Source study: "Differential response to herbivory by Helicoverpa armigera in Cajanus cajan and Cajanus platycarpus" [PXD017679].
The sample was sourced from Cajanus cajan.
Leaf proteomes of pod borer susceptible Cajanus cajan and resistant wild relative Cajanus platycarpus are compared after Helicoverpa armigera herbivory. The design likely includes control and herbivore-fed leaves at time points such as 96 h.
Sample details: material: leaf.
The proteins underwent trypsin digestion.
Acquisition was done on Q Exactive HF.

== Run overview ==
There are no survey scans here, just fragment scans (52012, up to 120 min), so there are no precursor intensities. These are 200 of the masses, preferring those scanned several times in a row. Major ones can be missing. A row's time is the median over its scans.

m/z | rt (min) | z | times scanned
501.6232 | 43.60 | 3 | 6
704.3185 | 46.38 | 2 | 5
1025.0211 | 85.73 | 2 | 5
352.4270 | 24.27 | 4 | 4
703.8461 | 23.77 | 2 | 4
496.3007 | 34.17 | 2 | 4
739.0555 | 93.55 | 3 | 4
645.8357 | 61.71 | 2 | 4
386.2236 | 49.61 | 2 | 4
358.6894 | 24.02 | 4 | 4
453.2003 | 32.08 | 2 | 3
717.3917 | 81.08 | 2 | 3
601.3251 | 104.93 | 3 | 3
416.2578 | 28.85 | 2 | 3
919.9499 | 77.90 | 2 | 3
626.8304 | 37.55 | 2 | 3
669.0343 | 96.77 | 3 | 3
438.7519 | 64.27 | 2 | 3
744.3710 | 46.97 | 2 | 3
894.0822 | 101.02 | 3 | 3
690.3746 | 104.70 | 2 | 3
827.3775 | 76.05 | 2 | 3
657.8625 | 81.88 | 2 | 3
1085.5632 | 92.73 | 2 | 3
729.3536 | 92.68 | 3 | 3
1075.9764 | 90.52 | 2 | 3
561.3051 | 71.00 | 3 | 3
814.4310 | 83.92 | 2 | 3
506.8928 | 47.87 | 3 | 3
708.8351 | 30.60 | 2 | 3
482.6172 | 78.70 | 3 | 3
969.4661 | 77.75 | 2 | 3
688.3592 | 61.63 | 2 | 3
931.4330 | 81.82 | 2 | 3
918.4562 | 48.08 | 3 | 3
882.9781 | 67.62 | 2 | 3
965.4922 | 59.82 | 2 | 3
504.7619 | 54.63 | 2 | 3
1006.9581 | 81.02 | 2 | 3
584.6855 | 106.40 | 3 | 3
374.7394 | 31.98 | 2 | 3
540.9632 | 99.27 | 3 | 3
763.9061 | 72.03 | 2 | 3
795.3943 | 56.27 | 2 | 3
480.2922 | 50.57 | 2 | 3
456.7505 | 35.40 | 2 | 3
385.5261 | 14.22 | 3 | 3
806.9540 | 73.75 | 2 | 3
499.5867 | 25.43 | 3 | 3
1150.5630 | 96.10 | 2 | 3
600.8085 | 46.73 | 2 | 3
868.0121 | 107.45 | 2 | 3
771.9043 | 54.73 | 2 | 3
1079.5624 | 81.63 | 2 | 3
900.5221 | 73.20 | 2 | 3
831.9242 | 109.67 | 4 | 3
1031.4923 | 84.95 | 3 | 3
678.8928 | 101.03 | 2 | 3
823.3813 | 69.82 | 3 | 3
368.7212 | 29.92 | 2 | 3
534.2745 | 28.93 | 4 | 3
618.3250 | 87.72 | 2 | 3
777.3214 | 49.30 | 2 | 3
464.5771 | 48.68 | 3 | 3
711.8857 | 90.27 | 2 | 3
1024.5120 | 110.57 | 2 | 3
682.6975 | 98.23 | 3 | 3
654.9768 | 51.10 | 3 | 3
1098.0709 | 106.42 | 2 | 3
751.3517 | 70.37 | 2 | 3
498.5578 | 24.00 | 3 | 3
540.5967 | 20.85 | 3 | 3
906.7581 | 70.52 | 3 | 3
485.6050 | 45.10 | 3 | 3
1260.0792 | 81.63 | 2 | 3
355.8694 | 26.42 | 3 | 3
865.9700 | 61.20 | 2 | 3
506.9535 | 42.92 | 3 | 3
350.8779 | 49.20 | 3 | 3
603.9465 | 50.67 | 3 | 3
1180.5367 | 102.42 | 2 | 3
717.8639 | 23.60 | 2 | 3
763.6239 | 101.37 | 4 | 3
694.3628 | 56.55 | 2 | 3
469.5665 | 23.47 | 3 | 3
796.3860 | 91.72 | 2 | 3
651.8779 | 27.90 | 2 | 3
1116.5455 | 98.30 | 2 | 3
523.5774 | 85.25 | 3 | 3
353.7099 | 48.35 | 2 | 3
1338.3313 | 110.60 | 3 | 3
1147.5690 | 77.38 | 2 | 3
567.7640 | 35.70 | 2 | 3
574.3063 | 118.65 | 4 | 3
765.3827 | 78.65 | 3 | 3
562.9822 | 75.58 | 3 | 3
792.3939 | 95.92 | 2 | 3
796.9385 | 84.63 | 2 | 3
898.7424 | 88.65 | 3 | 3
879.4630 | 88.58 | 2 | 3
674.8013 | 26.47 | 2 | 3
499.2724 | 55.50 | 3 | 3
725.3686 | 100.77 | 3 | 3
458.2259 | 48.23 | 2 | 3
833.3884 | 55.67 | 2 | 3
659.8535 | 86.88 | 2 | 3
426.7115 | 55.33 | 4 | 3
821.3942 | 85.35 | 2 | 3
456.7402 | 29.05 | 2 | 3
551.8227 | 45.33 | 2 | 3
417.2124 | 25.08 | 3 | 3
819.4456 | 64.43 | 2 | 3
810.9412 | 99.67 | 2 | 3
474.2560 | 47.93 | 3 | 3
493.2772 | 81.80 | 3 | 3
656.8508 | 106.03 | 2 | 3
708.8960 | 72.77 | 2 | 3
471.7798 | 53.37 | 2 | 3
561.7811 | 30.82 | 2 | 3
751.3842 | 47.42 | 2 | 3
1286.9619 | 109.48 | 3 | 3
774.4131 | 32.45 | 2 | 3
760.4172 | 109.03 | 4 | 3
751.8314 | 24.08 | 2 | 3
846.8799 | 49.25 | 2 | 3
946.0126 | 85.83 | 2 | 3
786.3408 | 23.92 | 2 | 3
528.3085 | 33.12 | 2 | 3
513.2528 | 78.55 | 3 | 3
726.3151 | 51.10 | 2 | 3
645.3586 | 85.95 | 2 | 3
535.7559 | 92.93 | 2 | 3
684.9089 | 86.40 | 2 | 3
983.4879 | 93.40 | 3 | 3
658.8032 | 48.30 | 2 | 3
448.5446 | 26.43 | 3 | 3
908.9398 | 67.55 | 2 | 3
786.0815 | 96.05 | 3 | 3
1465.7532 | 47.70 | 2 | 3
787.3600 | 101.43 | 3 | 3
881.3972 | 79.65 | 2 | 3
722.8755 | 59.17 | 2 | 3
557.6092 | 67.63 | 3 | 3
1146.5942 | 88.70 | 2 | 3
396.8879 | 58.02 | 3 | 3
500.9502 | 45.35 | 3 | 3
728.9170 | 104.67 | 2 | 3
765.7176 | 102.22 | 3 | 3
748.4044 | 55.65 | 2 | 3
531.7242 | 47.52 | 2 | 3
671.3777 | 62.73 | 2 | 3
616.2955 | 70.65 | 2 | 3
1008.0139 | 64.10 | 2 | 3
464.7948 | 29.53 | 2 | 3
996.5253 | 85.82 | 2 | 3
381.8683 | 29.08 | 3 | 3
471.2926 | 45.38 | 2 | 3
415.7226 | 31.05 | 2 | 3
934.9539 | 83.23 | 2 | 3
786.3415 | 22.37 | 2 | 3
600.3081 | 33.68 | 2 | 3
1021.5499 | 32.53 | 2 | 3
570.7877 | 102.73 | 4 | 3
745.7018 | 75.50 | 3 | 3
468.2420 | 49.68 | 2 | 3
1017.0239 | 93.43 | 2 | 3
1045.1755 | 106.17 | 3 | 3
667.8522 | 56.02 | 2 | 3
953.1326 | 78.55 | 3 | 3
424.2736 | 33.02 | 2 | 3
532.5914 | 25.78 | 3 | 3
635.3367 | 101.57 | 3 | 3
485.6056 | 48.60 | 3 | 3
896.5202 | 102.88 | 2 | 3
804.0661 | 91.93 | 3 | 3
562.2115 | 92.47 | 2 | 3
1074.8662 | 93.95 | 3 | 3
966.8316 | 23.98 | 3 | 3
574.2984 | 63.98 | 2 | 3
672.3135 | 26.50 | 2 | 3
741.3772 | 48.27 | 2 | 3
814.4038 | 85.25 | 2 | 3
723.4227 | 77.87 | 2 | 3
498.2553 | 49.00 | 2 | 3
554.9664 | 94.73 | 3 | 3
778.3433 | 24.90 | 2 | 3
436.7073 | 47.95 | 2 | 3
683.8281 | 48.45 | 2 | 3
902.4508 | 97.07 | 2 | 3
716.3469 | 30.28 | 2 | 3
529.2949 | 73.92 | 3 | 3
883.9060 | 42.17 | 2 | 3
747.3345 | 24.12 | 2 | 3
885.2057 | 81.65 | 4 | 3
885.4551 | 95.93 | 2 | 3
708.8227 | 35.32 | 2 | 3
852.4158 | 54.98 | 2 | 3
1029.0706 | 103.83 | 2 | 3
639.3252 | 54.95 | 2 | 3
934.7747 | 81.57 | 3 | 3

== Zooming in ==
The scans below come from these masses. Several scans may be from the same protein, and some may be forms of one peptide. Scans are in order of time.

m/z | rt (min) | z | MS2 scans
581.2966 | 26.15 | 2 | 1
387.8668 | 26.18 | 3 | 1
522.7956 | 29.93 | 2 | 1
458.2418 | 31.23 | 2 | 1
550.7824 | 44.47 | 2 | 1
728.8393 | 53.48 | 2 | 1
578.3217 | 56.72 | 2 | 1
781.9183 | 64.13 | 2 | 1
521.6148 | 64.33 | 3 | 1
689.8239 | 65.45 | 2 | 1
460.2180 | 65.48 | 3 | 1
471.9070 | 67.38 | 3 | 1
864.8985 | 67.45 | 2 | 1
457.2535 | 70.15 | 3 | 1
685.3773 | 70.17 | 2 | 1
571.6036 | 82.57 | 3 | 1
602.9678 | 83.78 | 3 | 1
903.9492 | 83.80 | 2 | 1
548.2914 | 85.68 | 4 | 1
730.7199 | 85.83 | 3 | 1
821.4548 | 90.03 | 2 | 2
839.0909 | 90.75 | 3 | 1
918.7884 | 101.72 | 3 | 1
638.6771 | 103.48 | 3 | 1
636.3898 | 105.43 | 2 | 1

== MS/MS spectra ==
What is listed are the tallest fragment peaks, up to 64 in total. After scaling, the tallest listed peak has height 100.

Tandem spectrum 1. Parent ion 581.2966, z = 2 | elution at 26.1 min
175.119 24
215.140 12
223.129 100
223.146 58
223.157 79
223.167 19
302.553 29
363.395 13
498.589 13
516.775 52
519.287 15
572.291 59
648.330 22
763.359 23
Interpreted peaks: y1 at 175.119, a2 at 215.140, y9 2+ at 516.775, y5 at 519.287, prec-H2O 2+ at 572.291, y6 at 648.330, y7 at 763.359
Ranking:
1) ELRDESGISR | strong, 95%

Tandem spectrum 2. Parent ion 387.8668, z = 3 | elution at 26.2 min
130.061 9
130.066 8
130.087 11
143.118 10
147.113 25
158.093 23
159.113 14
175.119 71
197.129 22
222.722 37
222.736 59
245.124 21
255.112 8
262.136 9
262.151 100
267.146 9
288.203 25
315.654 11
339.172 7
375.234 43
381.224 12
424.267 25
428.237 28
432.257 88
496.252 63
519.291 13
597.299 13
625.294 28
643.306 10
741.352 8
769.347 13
Interpreted peaks: y1-NH3 at 158.093, y1 at 175.119, y2-NH3 at 245.124, y2 at 262.151, y3 at 375.234, b3-H2O at 381.224, y4 at 432.257, b4-H2O at 496.252, y5 at 519.291, b5-H2O at 625.294, b5 at 643.306, b7-H2O at 769.347
Ranking:
1) ELRDESGISR | very strong, 98%

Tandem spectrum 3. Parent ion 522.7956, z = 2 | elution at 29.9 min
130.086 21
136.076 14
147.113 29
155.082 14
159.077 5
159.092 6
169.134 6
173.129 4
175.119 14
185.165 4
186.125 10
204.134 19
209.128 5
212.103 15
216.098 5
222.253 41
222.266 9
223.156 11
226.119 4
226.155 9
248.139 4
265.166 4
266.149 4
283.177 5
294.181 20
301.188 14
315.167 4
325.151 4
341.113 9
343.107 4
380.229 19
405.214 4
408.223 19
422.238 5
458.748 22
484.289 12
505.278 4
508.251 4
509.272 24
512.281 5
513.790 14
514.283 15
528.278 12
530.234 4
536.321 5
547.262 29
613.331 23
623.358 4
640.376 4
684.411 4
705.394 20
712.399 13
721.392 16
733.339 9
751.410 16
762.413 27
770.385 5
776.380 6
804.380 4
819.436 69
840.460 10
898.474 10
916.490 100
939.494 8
Interpreted peaks: y1-NH3 at 130.086, y1 at 147.113, int(PG) at 155.082, b2-NH3 at 209.128, int(PGG) at 212.103, int(SQ) at 216.098, b2 at 226.155, b3-H2O at 265.166, b3-NH3 at 266.149, b3 at 283.177, y2 at 294.181, int(VSQ) at 315.167, y3-NH3 at 405.214, int(PGGPV) at 408.223, y3 at 422.238, y9 2+ at 458.748, y4 at 509.272, prec-H2O 2+ at 513.790, prec-NH3 2+ at 514.283, b6 at 536.321, y6 at 705.394, b8 at 751.410, y7 at 762.413, y8 at 819.436, b9 at 898.474, y9 at 916.490
Ranking:
1) KPGGPVSQFK | very strong, 99%

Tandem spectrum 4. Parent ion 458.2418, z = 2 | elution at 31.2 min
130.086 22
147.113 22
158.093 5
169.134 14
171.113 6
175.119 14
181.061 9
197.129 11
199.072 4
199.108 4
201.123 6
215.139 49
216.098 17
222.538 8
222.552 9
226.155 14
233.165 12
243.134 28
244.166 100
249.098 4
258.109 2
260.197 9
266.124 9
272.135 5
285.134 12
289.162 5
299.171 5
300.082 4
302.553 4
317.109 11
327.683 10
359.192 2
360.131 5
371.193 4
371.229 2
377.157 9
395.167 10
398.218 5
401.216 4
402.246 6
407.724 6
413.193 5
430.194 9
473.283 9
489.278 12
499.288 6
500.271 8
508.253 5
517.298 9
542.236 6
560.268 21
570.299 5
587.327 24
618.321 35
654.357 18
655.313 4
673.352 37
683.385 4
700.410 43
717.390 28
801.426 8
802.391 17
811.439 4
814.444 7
Interpreted peaks: y1-NH3 at 130.086, y1 at 147.113, a2 at 215.139, y2-H2O at 226.155, b2 at 243.134, y2 at 244.166, int(SND) at 317.109, y3 at 359.192, int(ISND) at 430.194, y5 at 560.268, y6 at 673.352, y7 at 802.391
Ranking:
1) IEISNDPK | very strong, 99%

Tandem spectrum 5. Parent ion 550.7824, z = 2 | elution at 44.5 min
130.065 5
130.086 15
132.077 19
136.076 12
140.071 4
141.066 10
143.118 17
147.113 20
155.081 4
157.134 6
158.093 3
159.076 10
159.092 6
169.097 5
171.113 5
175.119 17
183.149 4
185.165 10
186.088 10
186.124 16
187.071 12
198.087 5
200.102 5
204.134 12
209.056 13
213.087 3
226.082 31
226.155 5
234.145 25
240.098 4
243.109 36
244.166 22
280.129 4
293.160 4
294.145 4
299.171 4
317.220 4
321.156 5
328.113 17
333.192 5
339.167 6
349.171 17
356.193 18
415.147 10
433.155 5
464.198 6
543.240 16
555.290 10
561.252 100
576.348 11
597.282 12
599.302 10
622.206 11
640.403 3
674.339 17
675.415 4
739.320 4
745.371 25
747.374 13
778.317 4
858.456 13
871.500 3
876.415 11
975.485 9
Interpreted peaks: y1-NH3 at 130.086, y1 at 147.113, int(PD) at 213.087, b2-NH3 at 226.082, y2 at 234.145, b2 at 243.109, int(PDD) at 328.113, b3-NH3 at 339.167, y3 at 349.171, b3 at 356.193, int(PDDS) at 415.147, y4 at 464.198, y5-H2O at 543.240, y5 at 561.252, y6 at 674.339, y7 at 745.371, y8 at 858.456
Ranking:
1) NQLALPDDSK | very strong, 99%

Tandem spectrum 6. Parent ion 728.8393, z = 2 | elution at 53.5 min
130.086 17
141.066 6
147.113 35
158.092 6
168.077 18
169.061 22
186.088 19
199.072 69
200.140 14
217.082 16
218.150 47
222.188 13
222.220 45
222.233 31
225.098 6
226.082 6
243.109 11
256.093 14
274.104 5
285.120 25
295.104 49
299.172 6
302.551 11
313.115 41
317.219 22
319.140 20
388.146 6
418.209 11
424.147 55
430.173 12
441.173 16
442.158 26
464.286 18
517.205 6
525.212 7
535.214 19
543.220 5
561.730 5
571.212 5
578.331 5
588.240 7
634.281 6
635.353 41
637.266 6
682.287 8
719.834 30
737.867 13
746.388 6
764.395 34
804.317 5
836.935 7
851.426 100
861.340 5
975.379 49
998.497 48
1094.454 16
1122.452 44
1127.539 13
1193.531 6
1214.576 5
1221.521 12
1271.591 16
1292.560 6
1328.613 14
Interpreted peaks: y1-NH3 at 130.086, y1 at 147.113, a2 at 158.092, b2-H2O at 168.077, b2-NH3 at 169.061, b2 at 186.088, int(SE-H2O) at 199.072, y2-H2O at 200.140, int(SE) at 217.082, y2 at 218.150, b3-H2O at 225.098, b3-NH3 at 226.082, b3 at 243.109, int(GSE-H2O) at 256.093, int(GSE) at 274.104, b4-NH3 at 313.115, y3 at 317.219, int(GNF) at 319.140, int(SEGN) at 388.146, int(GNFV) at 418.209, b5-H2O at 441.173, b5-NH3 at 442.158, y4 at 464.286, y5 at 578.331, b6-H2O at 588.240, y6 at 635.353, prec-H2O 2+ at 719.834, y7-H2O at 746.388, y7 at 764.395, b8-H2O at 804.317, y8 at 851.426, b9-H2O at 861.340, b10-H2O at 975.379, y9 at 998.497, b11-H2O at 1122.452, y10 at 1127.539, y11 at 1214.576, b12-H2O at 1221.521, y12 at 1271.591, b13-H2O at 1292.560, y13 at 1328.613
Ranking:
1) QGGSEFSEGNFVAK | very strong, 99%

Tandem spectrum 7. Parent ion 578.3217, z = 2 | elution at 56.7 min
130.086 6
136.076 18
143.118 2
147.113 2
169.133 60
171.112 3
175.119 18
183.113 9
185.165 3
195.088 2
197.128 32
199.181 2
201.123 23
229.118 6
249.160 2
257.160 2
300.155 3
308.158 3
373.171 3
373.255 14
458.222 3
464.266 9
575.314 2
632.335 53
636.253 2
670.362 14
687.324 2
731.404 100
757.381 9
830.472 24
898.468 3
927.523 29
Interpreted peaks: int(VP-CO) at 169.133, y1 at 175.119, int(VP) at 197.128, a2 at 201.123, b2 at 229.118, y2-NH3 at 257.160, b3-H2O at 308.158, y3 at 373.255, y9 2+ at 464.266, y5 at 575.314, y6 at 632.335, y7 at 731.404, y8 at 830.472, y9 at 927.523
Ranking:
1) EVPVVGSDVVR | very strong, 99%

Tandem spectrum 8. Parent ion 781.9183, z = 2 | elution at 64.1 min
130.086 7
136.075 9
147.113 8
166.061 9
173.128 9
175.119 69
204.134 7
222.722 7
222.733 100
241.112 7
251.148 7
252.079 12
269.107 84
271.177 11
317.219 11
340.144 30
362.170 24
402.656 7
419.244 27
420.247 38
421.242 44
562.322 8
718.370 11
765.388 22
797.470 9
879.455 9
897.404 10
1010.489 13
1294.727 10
Interpreted peaks: y1-NH3 at 130.086, y1 at 147.113, y2 at 204.134, a2 at 241.112, b2 at 269.107, y3 at 317.219, b3 at 340.144, y7 at 797.470, b8 at 897.404, b9 at 1010.489, y12 at 1294.727
Ranking:
1) MHAQNAIMLHVLGK | very strong, 99%

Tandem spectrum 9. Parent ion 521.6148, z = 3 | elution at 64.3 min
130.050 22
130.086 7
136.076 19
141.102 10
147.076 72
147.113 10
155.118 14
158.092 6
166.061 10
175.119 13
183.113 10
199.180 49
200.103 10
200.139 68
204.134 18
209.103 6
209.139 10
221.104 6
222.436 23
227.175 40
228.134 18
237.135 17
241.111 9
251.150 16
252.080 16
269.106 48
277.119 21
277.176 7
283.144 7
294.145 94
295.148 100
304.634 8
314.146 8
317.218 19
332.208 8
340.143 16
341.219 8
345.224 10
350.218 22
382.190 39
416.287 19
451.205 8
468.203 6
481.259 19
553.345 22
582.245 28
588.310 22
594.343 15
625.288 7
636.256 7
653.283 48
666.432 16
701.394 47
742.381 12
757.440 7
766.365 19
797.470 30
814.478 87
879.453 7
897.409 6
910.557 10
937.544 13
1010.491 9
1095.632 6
Same neutral mass as scan 8, at another charge and at about the same time. Recurring here: that scan's b2, b3, b8, b9, y1, y2, y3 and y7.
Interpreted peaks: y1-NH3 at 130.086, y1 at 147.113, y2 at 204.134, a2 at 241.111, b2 at 269.106, y5 2+ at 277.176, int(AQN) at 314.146, y3 at 317.218, b3 at 340.143, int(LHV) at 350.218, int(MLH) at 382.190, y4 at 416.287, int(HAQN) at 451.205, b4 at 468.203, int(MLHV) at 481.259, y5 at 553.345, b5 at 582.245, a6 at 625.288, b6-NH3 at 636.256, b6 at 653.283, y6 at 666.432, b7 at 766.365, y7 at 797.470, b8 at 897.409, y8 at 910.557, b9 at 1010.491, y10 at 1095.632
Ranking:
1) MHAQNAIMLHVLGK | very strong, 99%
Another precursor seems to contribute: NILLNEGIR, charge 2, m/z 521.31; its peaks: y1 at 175.119, b2 at 228.134, b3 at 341.219, y3 at 345.224, y5 at 588.310, y6 at 701.394, y7 at 814.478

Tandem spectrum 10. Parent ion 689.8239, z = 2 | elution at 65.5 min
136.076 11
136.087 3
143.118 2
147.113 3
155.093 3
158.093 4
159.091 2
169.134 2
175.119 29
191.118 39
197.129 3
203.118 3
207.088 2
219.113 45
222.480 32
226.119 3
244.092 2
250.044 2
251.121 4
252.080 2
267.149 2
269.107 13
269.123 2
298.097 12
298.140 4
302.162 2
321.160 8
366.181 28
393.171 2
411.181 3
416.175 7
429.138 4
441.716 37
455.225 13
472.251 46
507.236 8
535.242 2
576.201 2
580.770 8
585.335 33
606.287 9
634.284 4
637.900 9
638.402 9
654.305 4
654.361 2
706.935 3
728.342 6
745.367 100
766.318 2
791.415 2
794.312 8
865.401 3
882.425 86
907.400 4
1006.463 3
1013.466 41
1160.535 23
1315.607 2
Interpreted peaks: y1-NH3 at 158.093, y1 at 175.119, a2 at 191.118, b2 at 219.113, int(MH) at 269.107, int(HC(+57.02)) at 298.097, int(PAE) at 298.140, b3 at 366.181, int(HC(+57.02)L) at 411.181, int(FMH) at 416.175, int(MHC(+57.02)) at 429.138, y7 2+ at 441.716, y4-NH3 at 455.225, y4 at 472.251, y8 2+ at 507.236, y9 2+ at 580.770, y5 at 585.335, a5 at 606.287, b5 at 634.284, y10 2+ at 654.305, y6-NH3 at 728.342, y6 at 745.367, a6 at 766.318, b6 at 794.312, y7-NH3 at 865.401, y7 at 882.425, b7 at 907.400, y8 at 1013.466, y9 at 1160.535
Ranking:
1) AFFMHC(+57.02)LPAER | very strong, 99%

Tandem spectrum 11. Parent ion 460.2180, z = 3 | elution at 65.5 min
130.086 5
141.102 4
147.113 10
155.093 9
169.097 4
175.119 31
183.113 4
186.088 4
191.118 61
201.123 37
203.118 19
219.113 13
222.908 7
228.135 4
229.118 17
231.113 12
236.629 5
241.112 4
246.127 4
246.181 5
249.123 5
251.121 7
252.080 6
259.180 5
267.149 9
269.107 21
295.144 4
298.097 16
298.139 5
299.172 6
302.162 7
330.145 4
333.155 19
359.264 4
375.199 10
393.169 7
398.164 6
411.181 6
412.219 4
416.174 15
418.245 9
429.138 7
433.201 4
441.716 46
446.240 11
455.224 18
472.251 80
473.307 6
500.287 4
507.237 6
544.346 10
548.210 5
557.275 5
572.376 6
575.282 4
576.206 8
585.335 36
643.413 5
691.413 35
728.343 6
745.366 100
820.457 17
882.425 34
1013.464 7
Same neutral mass as scan 10, at another charge and at about the same time. The peaks in common include that scan's y1, y4, y5, y6, y7, y7 2+, y8 and y8 2+.
Interpreted peaks: int(PA-CO) at 141.102, int(PA) at 169.097, y1 at 175.119, a2 at 191.118, b2 at 219.113, y4 2+ at 236.629, int(MH-CO) at 241.112, int(FF-CO) at 267.149, int(MH) at 269.107, int(FF) at 295.144, int(HC(+57.02)) at 298.097, int(PAE) at 298.139, y3 at 375.199, int(HC(+57.02)L) at 411.181, int(FMH) at 416.174, int(MHC(+57.02)) at 429.138, y7-NH3 2+ at 433.201, y7 2+ at 441.716, y4-NH3 at 455.224, y4 at 472.251, y8 2+ at 507.237, int(FMHC(+57.02)) at 576.206, y5 at 585.335, y6-NH3 at 728.343, y6 at 745.366, y7 at 882.425, y8 at 1013.464
Ranking:
1) AFFMHC(+57.02)LPAER | very strong, 99%

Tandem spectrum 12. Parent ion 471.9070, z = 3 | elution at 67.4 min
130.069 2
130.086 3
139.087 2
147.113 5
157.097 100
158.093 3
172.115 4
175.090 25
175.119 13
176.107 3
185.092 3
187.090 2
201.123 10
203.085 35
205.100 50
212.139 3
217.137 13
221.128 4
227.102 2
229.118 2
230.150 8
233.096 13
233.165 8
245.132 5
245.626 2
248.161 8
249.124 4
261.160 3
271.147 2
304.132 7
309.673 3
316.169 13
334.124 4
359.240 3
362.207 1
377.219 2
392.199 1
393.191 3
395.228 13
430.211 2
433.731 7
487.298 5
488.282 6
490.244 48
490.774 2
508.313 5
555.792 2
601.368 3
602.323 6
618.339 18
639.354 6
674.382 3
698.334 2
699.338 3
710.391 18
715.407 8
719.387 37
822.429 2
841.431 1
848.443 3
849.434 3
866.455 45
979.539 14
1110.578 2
Interpreted peaks: int(PS-CO) at 157.097, y1-NH3 at 158.093, int(MA-CO) at 175.090, y1 at 175.119, int(PS) at 185.092, int(MA) at 203.085, a2 at 205.100, int(TK-H2O) at 212.139, int(MI-CO) at 217.137, int(FT-CO) at 221.128, int(TK) at 230.150, b2 at 233.096, int(IF-CO) at 233.165, int(MI) at 245.132, y4 2+ at 245.626, int(FT) at 249.124, int(IF) at 261.160, b3 at 304.132, y5 2+ at 309.673, int(AMI) at 316.169, int(MAM) at 334.124, int(IFT) at 362.207, int(FTK) at 377.219, int(MIF) at 392.199, y3 at 393.191, y7 2+ at 433.731, y4 at 490.244, y9 2+ at 555.792, y5 at 618.339, y6 at 719.387, y7-H2O at 848.443, y7-NH3 at 849.434, y7 at 866.455, y8 at 979.539, y9 at 1110.578
Ranking:
1) TMAMIFTKPSMR | very strong, 99%
Another precursor seems to contribute: KVEDPELLEAIR, charge 3, m/z 471.26; its peaks: y3 at 359.240, y4 at 488.282, y5 at 601.368, b6 at 698.334

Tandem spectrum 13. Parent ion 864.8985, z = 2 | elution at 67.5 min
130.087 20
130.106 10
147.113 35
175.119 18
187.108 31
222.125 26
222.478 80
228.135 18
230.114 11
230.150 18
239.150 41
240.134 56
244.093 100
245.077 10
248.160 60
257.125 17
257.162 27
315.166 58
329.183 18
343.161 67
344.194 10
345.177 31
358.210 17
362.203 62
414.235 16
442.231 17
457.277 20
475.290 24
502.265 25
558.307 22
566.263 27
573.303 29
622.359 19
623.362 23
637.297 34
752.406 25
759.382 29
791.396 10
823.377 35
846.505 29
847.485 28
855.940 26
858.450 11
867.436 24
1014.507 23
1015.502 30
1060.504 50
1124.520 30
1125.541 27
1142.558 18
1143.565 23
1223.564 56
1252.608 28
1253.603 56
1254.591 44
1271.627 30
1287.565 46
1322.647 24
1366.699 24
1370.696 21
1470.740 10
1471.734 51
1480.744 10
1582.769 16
Interpreted peaks: y1-NH3 at 130.087, y1 at 147.113, b3 at 244.093, y3-NH3 at 315.166, b4 at 343.161, a5 at 414.235, b5 at 442.231, y5-CH4SO at 502.265, y5 at 566.263, y6-CH4SO at 573.303, y6 at 637.297, y7-CH4SO at 759.382, y7 at 823.377, y8-CH4SO at 858.450, y10-CH4SO at 1060.504, y11-CH4SO at 1223.564, y11 at 1287.565
Ranking:
1) GADVVYSDVWASM(+15.99)GQK | very strong, 99%
Another precursor seems to contribute: KQTVQQFDEFLNTK, charge 2, m/z 863.45; its peaks: y2 at 248.160, b2 at 257.162, b3 at 358.210, y3 at 362.203, b4 at 457.277, y4 at 475.290, y5 at 622.359

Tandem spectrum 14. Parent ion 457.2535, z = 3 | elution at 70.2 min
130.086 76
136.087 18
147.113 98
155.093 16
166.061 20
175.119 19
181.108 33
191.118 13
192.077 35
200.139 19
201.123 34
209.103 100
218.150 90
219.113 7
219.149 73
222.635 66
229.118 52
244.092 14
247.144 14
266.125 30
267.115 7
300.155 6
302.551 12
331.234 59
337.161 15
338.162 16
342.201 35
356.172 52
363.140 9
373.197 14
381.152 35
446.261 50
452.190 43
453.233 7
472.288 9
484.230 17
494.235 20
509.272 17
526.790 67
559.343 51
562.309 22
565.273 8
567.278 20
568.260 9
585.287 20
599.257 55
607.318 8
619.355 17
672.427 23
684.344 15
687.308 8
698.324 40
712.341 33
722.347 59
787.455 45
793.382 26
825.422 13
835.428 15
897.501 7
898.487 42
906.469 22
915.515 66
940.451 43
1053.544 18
Interpreted peaks: y1-NH3 at 130.086, y1 at 147.113, int(AH-CO) at 181.108, int(FA-CO) at 191.118, y2-H2O at 200.139, y2-NH3 at 201.123, int(AH) at 209.103, y2 at 218.150, int(FA) at 219.113, a2 at 219.149, int(DI) at 229.118, int(QD) at 244.092, b2 at 247.144, int(HQ) at 266.125, int(DLA) at 300.155, y3 at 331.234, int(AHQ) at 337.161, int(DIL) at 342.201, int(FAH) at 356.172, int(HQD) at 381.152, y4 at 446.261, int(AHQD) at 452.190, int(FAHQ) at 484.230, int(HQDI) at 494.235, y9 2+ at 526.790, y5 at 559.343, y10 2+ at 562.309, y6 at 672.427, b6 at 698.324, y7 at 787.455, y8-H2O at 897.501, y8-NH3 at 898.487, y8 at 915.515
Ranking:
1) VFAHQDILDLAK | very strong, 99%

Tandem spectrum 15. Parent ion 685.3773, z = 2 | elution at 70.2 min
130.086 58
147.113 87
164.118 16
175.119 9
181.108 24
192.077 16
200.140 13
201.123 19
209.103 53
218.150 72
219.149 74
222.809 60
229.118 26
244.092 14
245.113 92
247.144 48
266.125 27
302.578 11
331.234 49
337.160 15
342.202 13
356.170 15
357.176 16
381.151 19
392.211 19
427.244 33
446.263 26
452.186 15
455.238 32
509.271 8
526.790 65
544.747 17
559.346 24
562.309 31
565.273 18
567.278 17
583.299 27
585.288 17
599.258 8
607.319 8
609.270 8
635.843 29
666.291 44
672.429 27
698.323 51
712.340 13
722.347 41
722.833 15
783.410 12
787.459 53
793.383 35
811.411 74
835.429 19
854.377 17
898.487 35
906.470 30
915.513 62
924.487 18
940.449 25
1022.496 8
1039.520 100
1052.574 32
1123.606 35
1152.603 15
Same neutral mass as scan 14, in a different charge state and at about the same time. Recurring here: that scan's y3, y4, y5, y6, y7, y8, y9 2+ and y10 2+.
Interpreted peaks: y1-NH3 at 130.086, y1 at 147.113, int(AH-CO) at 181.108, y2-H2O at 200.140, y2-NH3 at 201.123, int(AH) at 209.103, y2 at 218.150, a2 at 219.149, int(DI) at 229.118, int(QD) at 244.092, b2 at 247.144, int(HQ) at 266.125, y3 at 331.234, int(AHQ) at 337.160, int(DIL) at 342.202, int(FAH) at 356.170, int(QDI) at 357.176, int(HQD) at 381.151, a4 at 427.244, y4 at 446.263, int(AHQD) at 452.186, b4 at 455.238, y9 2+ at 526.790, y5 at 559.346, y10 2+ at 562.309, b5 at 583.299, y11 2+ at 635.843, y6 at 672.429, b6 at 698.323, a7 at 783.410, y7 at 787.459, b7 at 811.411, y8-NH3 at 898.487, y8 at 915.513, b8 at 924.487, b9-NH3 at 1022.496, b9 at 1039.520, y9 at 1052.574, y10 at 1123.606, b10 at 1152.603
Ranking:
1) VFAHQDILDLAK | very strong, 99%

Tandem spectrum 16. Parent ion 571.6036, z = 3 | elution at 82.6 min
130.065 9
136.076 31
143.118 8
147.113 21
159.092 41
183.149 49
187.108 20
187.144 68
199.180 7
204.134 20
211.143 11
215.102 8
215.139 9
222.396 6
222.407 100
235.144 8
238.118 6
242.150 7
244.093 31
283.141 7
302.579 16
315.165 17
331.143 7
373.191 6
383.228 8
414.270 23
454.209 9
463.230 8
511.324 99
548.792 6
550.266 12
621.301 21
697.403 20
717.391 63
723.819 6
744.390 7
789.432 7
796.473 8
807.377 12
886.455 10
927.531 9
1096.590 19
Compared with scan 13, the neutral mass is about 15.99 Da lighter. Shared peaks include scan 13's b3 and y1. Moved by the same mass: that scan's y5 to 550.266, y6 to 621.301, y7 to 807.377.
Interpreted peaks: Y immonium at 136.076, y1 at 147.113, W immonium at 159.092, b3 at 244.093, y3-NH3 at 315.165, y4 at 463.230, y5 at 550.266, y6 at 621.301, y7 at 807.377
Ranking:
1) GADVVYSDVWASMGQK | strong, 85%

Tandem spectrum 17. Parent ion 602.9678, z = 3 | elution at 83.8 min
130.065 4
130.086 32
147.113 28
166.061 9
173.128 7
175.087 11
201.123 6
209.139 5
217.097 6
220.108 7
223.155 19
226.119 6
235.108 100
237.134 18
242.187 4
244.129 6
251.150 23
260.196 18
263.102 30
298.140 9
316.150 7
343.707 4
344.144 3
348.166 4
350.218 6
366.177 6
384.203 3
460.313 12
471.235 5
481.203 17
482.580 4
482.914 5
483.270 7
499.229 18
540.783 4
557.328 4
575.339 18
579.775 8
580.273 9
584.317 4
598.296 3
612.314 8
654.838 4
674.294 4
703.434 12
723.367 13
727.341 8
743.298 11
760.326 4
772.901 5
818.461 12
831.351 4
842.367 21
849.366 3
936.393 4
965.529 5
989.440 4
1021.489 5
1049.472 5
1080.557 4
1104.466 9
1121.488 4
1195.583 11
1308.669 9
Interpreted peaks: y1-NH3 at 130.086, y1 at 147.113, int(SL-CO) at 173.128, int(SL) at 201.123, int(VH-CO) at 209.139, int(HL-CO) at 223.155, a2 at 235.108, int(VH) at 237.134, y2-H2O at 242.187, int(DK) at 244.129, int(HL) at 251.150, y2 at 260.196, b2 at 263.102, int(DSL-H2O) at 298.140, int(DSL) at 316.150, y6-NH3 2+ at 343.707, int(LDD) at 344.144, int(VHL) at 350.218, int(HLD) at 366.177, int(FVH) at 384.203, y4 at 460.313, a4 at 471.235, int(HLDD) at 481.203, y12 3+ at 482.580, y12 3+ isotope at 482.914, y8 2+ at 483.270, b4 at 499.229, y9 2+ at 540.783, y5-H2O at 557.328, y5 at 575.339, a5 at 584.317, y10 2+ at 598.296, b5 at 612.314, y11 2+ at 654.838, b11 2+ at 674.294, y6 at 703.434, y12 2+ at 723.367, b6 at 727.341, y13 2+ at 772.901, y7 at 818.461, b7 at 842.367, y8 at 965.529, b8 at 989.440, y9 at 1080.557, b9 at 1104.466, y10 at 1195.583, y11 at 1308.669
Ranking:
1) DFVHLDDFDKDSLLK | very strong, 99%

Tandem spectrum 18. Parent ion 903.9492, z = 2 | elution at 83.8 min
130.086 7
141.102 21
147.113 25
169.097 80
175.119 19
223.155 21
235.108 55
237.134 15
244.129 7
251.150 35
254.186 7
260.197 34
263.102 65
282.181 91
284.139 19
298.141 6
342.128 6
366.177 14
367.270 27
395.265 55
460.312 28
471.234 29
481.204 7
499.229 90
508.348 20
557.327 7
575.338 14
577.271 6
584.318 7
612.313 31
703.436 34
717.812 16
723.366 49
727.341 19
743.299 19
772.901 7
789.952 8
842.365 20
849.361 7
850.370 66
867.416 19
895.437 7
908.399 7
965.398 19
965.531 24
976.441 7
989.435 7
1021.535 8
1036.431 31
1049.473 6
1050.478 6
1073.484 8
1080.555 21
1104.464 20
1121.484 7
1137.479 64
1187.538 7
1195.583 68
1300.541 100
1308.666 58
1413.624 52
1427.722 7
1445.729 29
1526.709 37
The same neutral mass as scan 17, at another charge and at about the same time. The peaks in common include scan 17's y5, y6, y8, y9, y10, y11, y12 2+ and y13 2+.
Interpreted peaks: y1-NH3 at 130.086, y1 at 147.113, int(HL-CO) at 223.155, a2 at 235.108, int(VH) at 237.134, int(DK) at 244.129, int(HL) at 251.150, y2 at 260.197, b2 at 263.102, int(HLD) at 366.177, y4 at 460.312, a4 at 471.234, int(HLDD) at 481.204, b4 at 499.229, y5-H2O at 557.327, y5 at 575.338, a5 at 584.318, b5 at 612.313, y6 at 703.436, b12 2+ at 717.812, y12 2+ at 723.366, b6 at 727.341, y13 2+ at 772.901, b7 at 842.365, prec-NH3 2+ at 895.437, y8 at 965.531, b8 at 989.435, y9 at 1080.555, b9 at 1104.464, y10 at 1195.583, y11 at 1308.666, y12-H2O at 1427.722, y12 at 1445.729
Ranking:
1) DFVHLDDFDKDSLLK | very strong, 99%

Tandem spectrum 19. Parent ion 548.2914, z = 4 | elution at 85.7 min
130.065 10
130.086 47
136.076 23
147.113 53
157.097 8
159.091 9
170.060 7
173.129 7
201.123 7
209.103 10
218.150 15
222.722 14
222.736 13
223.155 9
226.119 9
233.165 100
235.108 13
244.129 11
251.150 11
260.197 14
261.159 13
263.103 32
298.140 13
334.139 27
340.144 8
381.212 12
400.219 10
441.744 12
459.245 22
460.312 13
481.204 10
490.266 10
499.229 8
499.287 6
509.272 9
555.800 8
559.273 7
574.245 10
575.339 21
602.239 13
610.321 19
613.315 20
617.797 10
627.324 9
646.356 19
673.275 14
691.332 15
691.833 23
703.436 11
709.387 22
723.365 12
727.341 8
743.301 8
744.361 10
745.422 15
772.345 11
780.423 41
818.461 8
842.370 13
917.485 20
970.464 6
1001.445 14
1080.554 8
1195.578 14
Compared with scan 18, the neutral mass is about 383.25 Da heavier. The peaks in common include that scan's y1, y2, y4, y5, y6, y9, y10 and y12 2+. Moved by the same mass: scan 18's b2 to 646.356 (b6 here).
Interpreted peaks: y1-NH3 at 130.086, y1 at 147.113, b2 at 157.097, y2 at 260.197, int(GVKD) at 400.219, b8 2+ at 441.744, y4 at 460.312, int(HLDD) at 481.204, int(VKDF) at 490.266, int(DFVH) at 499.229, b5 at 499.287, b10 2+ at 555.800, y5 at 575.339, b11 2+ at 613.315, b6 at 646.356, y6 at 703.436, y12 2+ at 723.365, b13 2+ at 744.361, b7 at 745.422, y7 at 818.461, y9 at 1080.554, y10 at 1195.578
Ranking:
1) VGVKDFVHLDDFDKDSLLK | very strong, 99%

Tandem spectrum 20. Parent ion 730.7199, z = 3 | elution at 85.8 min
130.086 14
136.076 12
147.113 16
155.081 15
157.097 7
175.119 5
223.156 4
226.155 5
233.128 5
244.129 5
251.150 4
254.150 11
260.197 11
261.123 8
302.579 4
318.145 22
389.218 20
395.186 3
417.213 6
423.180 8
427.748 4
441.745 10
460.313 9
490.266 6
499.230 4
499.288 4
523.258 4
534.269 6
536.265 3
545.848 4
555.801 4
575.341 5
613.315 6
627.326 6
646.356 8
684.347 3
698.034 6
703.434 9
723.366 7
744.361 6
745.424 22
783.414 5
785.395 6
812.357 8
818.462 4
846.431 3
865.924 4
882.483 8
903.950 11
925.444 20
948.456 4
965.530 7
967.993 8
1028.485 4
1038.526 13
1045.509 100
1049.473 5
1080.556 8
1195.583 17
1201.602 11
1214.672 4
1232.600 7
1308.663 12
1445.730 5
Same neutral mass as scan 19, in a different charge state and at about the same time. The peaks in common include scan 19's y2, y4, y5, y6, y7, y9, y10 and y12 2+.
Interpreted peaks: y1-NH3 at 130.086, y1 at 147.113, b2 at 157.097, y2 at 260.197, b8 2+ at 441.745, y4 at 460.313, int(VKDF) at 490.266, int(DFVH) at 499.230, b5 at 499.288, b10 2+ at 555.801, y5 at 575.341, b11 2+ at 613.315, b6 at 646.356, y6 at 703.434, y12 2+ at 723.366, b13 2+ at 744.361, b7 at 745.424, y7 at 818.462, y14 2+ at 846.431, b15 2+ at 865.924, b8 at 882.483, y15 2+ at 903.950, y8 at 965.530, y16 2+ at 967.993, y9 at 1080.556, y10 at 1195.583, y11 at 1308.663, y12 at 1445.730
Ranking:
1) VGVKDFVHLDDFDKDSLLK | very strong, 99%
Another precursor seems to contribute: YPGVPYTFFSQR, charge 2, m/z 731.36; its peaks: y1 at 175.119, b2 at 261.123, b3 at 318.145, b4 at 417.213, y5 at 684.347, y6 at 785.395, b8 at 925.444, y7 at 948.456, y8 at 1045.509, y10 at 1201.602

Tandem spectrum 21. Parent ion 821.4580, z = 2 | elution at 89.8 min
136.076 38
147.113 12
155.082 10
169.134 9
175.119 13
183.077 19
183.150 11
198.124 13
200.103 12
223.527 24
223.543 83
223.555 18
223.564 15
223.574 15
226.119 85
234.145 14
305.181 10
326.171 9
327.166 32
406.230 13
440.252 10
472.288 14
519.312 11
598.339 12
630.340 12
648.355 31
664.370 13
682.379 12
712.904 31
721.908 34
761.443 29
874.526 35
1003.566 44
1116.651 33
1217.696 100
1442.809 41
Interpreted peaks: y1 at 147.113, b2-NH3 at 183.077, int(QP-CO) at 198.124, b2 at 200.103, int(QP) at 226.119, y2 at 234.145, y3 at 305.181, int(PQT) at 327.166, y4 at 406.230, int(PQTL) at 440.252, y5 at 519.312, y6-H2O at 630.340, y6 at 648.355, y12-H2O 2+ at 664.370, int(PQTLEL) at 682.379, y13-H2O 2+ at 712.904, y13 2+ at 721.908, y7 at 761.443, y8 at 874.526, y9 at 1003.566, y10 at 1116.651, y11 at 1217.696, y13 at 1442.809
Ranking:
1) AQPQTLELLELTASK | very strong, 99%

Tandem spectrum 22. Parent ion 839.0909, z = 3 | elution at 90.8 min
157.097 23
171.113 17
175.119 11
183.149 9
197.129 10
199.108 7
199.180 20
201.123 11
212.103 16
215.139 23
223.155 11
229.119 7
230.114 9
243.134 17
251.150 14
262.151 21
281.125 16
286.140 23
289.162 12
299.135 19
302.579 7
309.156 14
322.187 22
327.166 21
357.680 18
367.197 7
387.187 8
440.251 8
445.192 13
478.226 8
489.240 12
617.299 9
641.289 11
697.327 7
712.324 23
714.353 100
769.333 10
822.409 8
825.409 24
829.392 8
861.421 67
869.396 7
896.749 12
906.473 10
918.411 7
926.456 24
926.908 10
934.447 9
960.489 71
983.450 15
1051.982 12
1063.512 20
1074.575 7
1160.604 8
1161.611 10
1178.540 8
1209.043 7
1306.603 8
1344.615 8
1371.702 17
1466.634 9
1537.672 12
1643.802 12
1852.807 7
Interpreted peaks: b2 at 157.097, y1 at 175.119, int(VT) at 201.123, int(PN) at 212.103, int(IE-CO) at 215.139, int(VE) at 229.119, int(IE) at 243.134, int(PNS-H2O) at 281.125, b3 at 286.140, y2 at 289.162, int(PNS) at 299.135, y5 2+ at 309.156, y6 2+ at 357.680, b4-H2O at 367.197, int(EVTD) at 445.192, y4 at 489.240, y5 at 617.299, y6-NH3 at 697.327, y6 at 714.353, b8 at 829.392, y7 at 861.421, y8 at 960.489, y10 at 1160.604, y10 isotope at 1161.611, y12 at 1371.702
Ranking:
1) GVEVTDEVIEAPNSIVFPQAENR with an M+2 precursor | very strong, 99%

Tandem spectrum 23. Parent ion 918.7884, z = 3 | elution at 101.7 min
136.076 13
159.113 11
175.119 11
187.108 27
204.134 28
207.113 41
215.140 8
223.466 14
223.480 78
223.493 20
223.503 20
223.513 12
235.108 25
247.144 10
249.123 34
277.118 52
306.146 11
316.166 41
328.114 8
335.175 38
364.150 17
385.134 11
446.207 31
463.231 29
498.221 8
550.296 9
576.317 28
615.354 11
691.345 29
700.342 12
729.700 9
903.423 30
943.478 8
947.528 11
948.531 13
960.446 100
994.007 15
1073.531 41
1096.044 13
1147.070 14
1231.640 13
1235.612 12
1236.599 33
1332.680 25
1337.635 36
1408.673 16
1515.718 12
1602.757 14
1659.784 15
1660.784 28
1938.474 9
Interpreted peaks: Y immonium at 136.076, a2 at 159.113, b2 at 187.108, y2 at 204.134, int(SF-CO) at 207.113, int(TL) at 215.140, int(SF) at 235.108, int(FT) at 249.123, int(FE) at 277.118, int(TGF) at 306.146, b3-H2O at 316.166, int(PDD) at 328.114, y3 at 335.175, int(SFE) at 364.150, int(GPDD) at 385.134, y4-NH3 at 446.207, y4 at 463.231, y5 at 576.317, y6 at 691.345, y8 at 903.423, y18 2+ at 943.478, y9 at 960.446, y19 2+ at 994.007, y10 at 1073.531, y21 2+ at 1096.044, y11 at 1236.599, y12 at 1337.635, y13 at 1408.673, y15 at 1602.757, y16 at 1659.784, y16 isotope at 1660.784
Ranking:
1) VSFETGFTLLGGHATYLGPDDIQMGK | very strong, 99%

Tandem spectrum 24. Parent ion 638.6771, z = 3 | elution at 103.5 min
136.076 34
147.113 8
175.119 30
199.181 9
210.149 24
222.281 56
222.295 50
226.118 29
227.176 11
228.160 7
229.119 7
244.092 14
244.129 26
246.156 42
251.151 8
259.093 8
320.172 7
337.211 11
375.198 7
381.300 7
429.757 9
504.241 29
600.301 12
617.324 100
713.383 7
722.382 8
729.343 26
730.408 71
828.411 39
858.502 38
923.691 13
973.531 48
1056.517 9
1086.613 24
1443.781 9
Interpreted peaks: y1 at 175.119, int(II-CO) at 199.181, b2-H2O at 226.118, int(II) at 227.176, int(VE) at 229.119, int(DQ) at 244.092, b2 at 244.129, y2 at 246.156, int(EE) at 259.093, y3 at 375.198, y7 2+ at 429.757, y4 at 504.241, b5 at 600.301, y5 at 617.324, y6-NH3 at 713.383, y12 2+ at 722.382, b6 at 729.343, y6 at 730.408, b7 at 828.411, y7 at 858.502, y8 at 973.531, b9 at 1056.517, y9 at 1086.613, y12 at 1443.781
Ranking:
1) KDQVEEVIDKIIEEAR | very strong, 99%

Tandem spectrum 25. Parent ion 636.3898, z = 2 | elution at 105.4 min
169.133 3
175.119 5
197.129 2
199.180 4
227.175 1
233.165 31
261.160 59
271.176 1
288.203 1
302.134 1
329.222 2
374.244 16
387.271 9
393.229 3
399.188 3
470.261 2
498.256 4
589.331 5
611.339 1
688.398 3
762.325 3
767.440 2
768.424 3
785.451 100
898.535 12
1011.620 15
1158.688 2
Interpreted peaks: int(PV-CO) at 169.133, y1 at 175.119, int(PV) at 197.129, int(LI-CO) at 199.180, int(LI) at 227.175, a2 at 233.165, b2 at 261.160, y2-NH3 at 271.176, y2 at 288.203, int(VSD) at 302.134, b3 at 374.244, y3 at 387.271, y7 2+ at 393.229, int(PVSD) at 399.188, int(PVSDV) at 498.256, y5 at 589.331, int(PVSDVI) at 611.339, y6 at 688.398, y7-H2O at 767.440, y7-NH3 at 768.424, y7 at 785.451, y8 at 898.535, y9 at 1011.620, y10 at 1158.688
Ranking:
1) IFLIPVSDVIR | very strong, 99%

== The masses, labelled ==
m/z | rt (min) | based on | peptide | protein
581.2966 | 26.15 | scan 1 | ELRDESGISR | Nuclear pore complex protein Nup160 family (A0A151R7T9)
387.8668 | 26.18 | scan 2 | ELRDESGISR | Nuclear pore complex protein Nup160 family (A0A151R7T9)
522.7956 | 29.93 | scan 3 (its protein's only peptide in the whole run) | KPGGPVSQFK | Nucleoporin Nup43 (A0A151S9K3) (rests on one peptide)
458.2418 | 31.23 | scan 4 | IEISNDPK | ornithine carbamoyltransferase (A0A151TC45)
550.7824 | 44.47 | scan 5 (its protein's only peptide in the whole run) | NQLALPDDSK | Acyl carrier protein (A0A151U536) (rests on one peptide)
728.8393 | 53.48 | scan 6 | QGGSEFSEGNFVAK | Nitrogen regulatory protein P-II (A0A151TXH9)
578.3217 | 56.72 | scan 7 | EVPVVGSDVVR | Nuclear pore complex protein Nup160 family (A0A151R7T9)
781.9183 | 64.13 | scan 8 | MHAQNAIMLHVLGK | ornithine carbamoyltransferase (A0A151TC45)
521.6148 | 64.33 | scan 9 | MHAQNAIMLHVLGK | ornithine carbamoyltransferase (A0A151TC45)
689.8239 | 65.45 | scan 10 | AFFMHC(+57.02)LPAER | ornithine carbamoyltransferase (A0A151TC45)
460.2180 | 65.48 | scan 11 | AFFMHC(+57.02)LPAER | ornithine carbamoyltransferase (A0A151TC45)
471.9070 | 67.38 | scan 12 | TMAMIFTKPSMR | ornithine carbamoyltransferase (A0A151TC45)
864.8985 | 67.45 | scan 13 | GADVVYSDVWASM(+15.99)GQK | ornithine carbamoyltransferase (A0A151TC45)
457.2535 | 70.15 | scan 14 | VFAHQDILDLAK | ornithine carbamoyltransferase (A0A151TC45)
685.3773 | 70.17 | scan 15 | VFAHQDILDLAK | ornithine carbamoyltransferase (A0A151TC45)
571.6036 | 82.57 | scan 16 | GADVVYSDVWASMGQK | ornithine carbamoyltransferase (A0A151TC45)
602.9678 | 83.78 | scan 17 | DFVHLDDFDKDSLLK | ornithine carbamoyltransferase (A0A151TC45)
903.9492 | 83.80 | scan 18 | DFVHLDDFDKDSLLK | ornithine carbamoyltransferase (A0A151TC45)
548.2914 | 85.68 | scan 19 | VGVKDFVHLDDFDKDSLLK | ornithine carbamoyltransferase (A0A151TC45)
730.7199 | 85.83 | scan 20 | VGVKDFVHLDDFDKDSLLK | ornithine carbamoyltransferase (A0A151TC45)
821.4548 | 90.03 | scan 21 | AQPQTLELLELTASK | Nuclear pore complex protein Nup160 family (A0A151R7T9)
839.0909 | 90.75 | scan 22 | GVEVTDEVIEAPNSIVFPQAENR with an M+2 precursor | ornithine carbamoyltransferase (A0A151TC45)
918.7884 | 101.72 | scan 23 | VSFETGFTLLGGHATYLGPDDIQMGK | ornithine carbamoyltransferase (A0A151TC45)
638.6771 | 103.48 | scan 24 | KDQVEEVIDKIIEEAR | Nitrogen regulatory protein P-II (A0A151TXH9)
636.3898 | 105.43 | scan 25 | IFLIPVSDVIR | Nitrogen regulatory protein P-II (A0A151TXH9)

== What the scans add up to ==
- Scans 1, 2, 7 and 21: 3 peptides of Nuclear pore complex protein Nup160 family (KK1_040178, A0A151R7T9). These scans cover residues 11-21, 67-81 and 201-210 of its 1519 residues.
- Scans 4, 8, 9, 10, 11, 12, 13, 14, 15, 16, 17, 18, 19, 20, 22 and 23: 10 peptides of ornithine carbamoyltransferase (KK1_019205, A0A151TC45). These scans cover residues 53-71, 97-108, 111-136, 158-169, 257-264, 269-284 and 311-358 of its 358 residues.
- Scans 6, 24 and 25: 3 peptides of Nitrogen regulatory protein P-II (KK1_011022, A0A151TXH9). These scans cover residues 116-129, 138-153 and 162-172 of its 196 residues.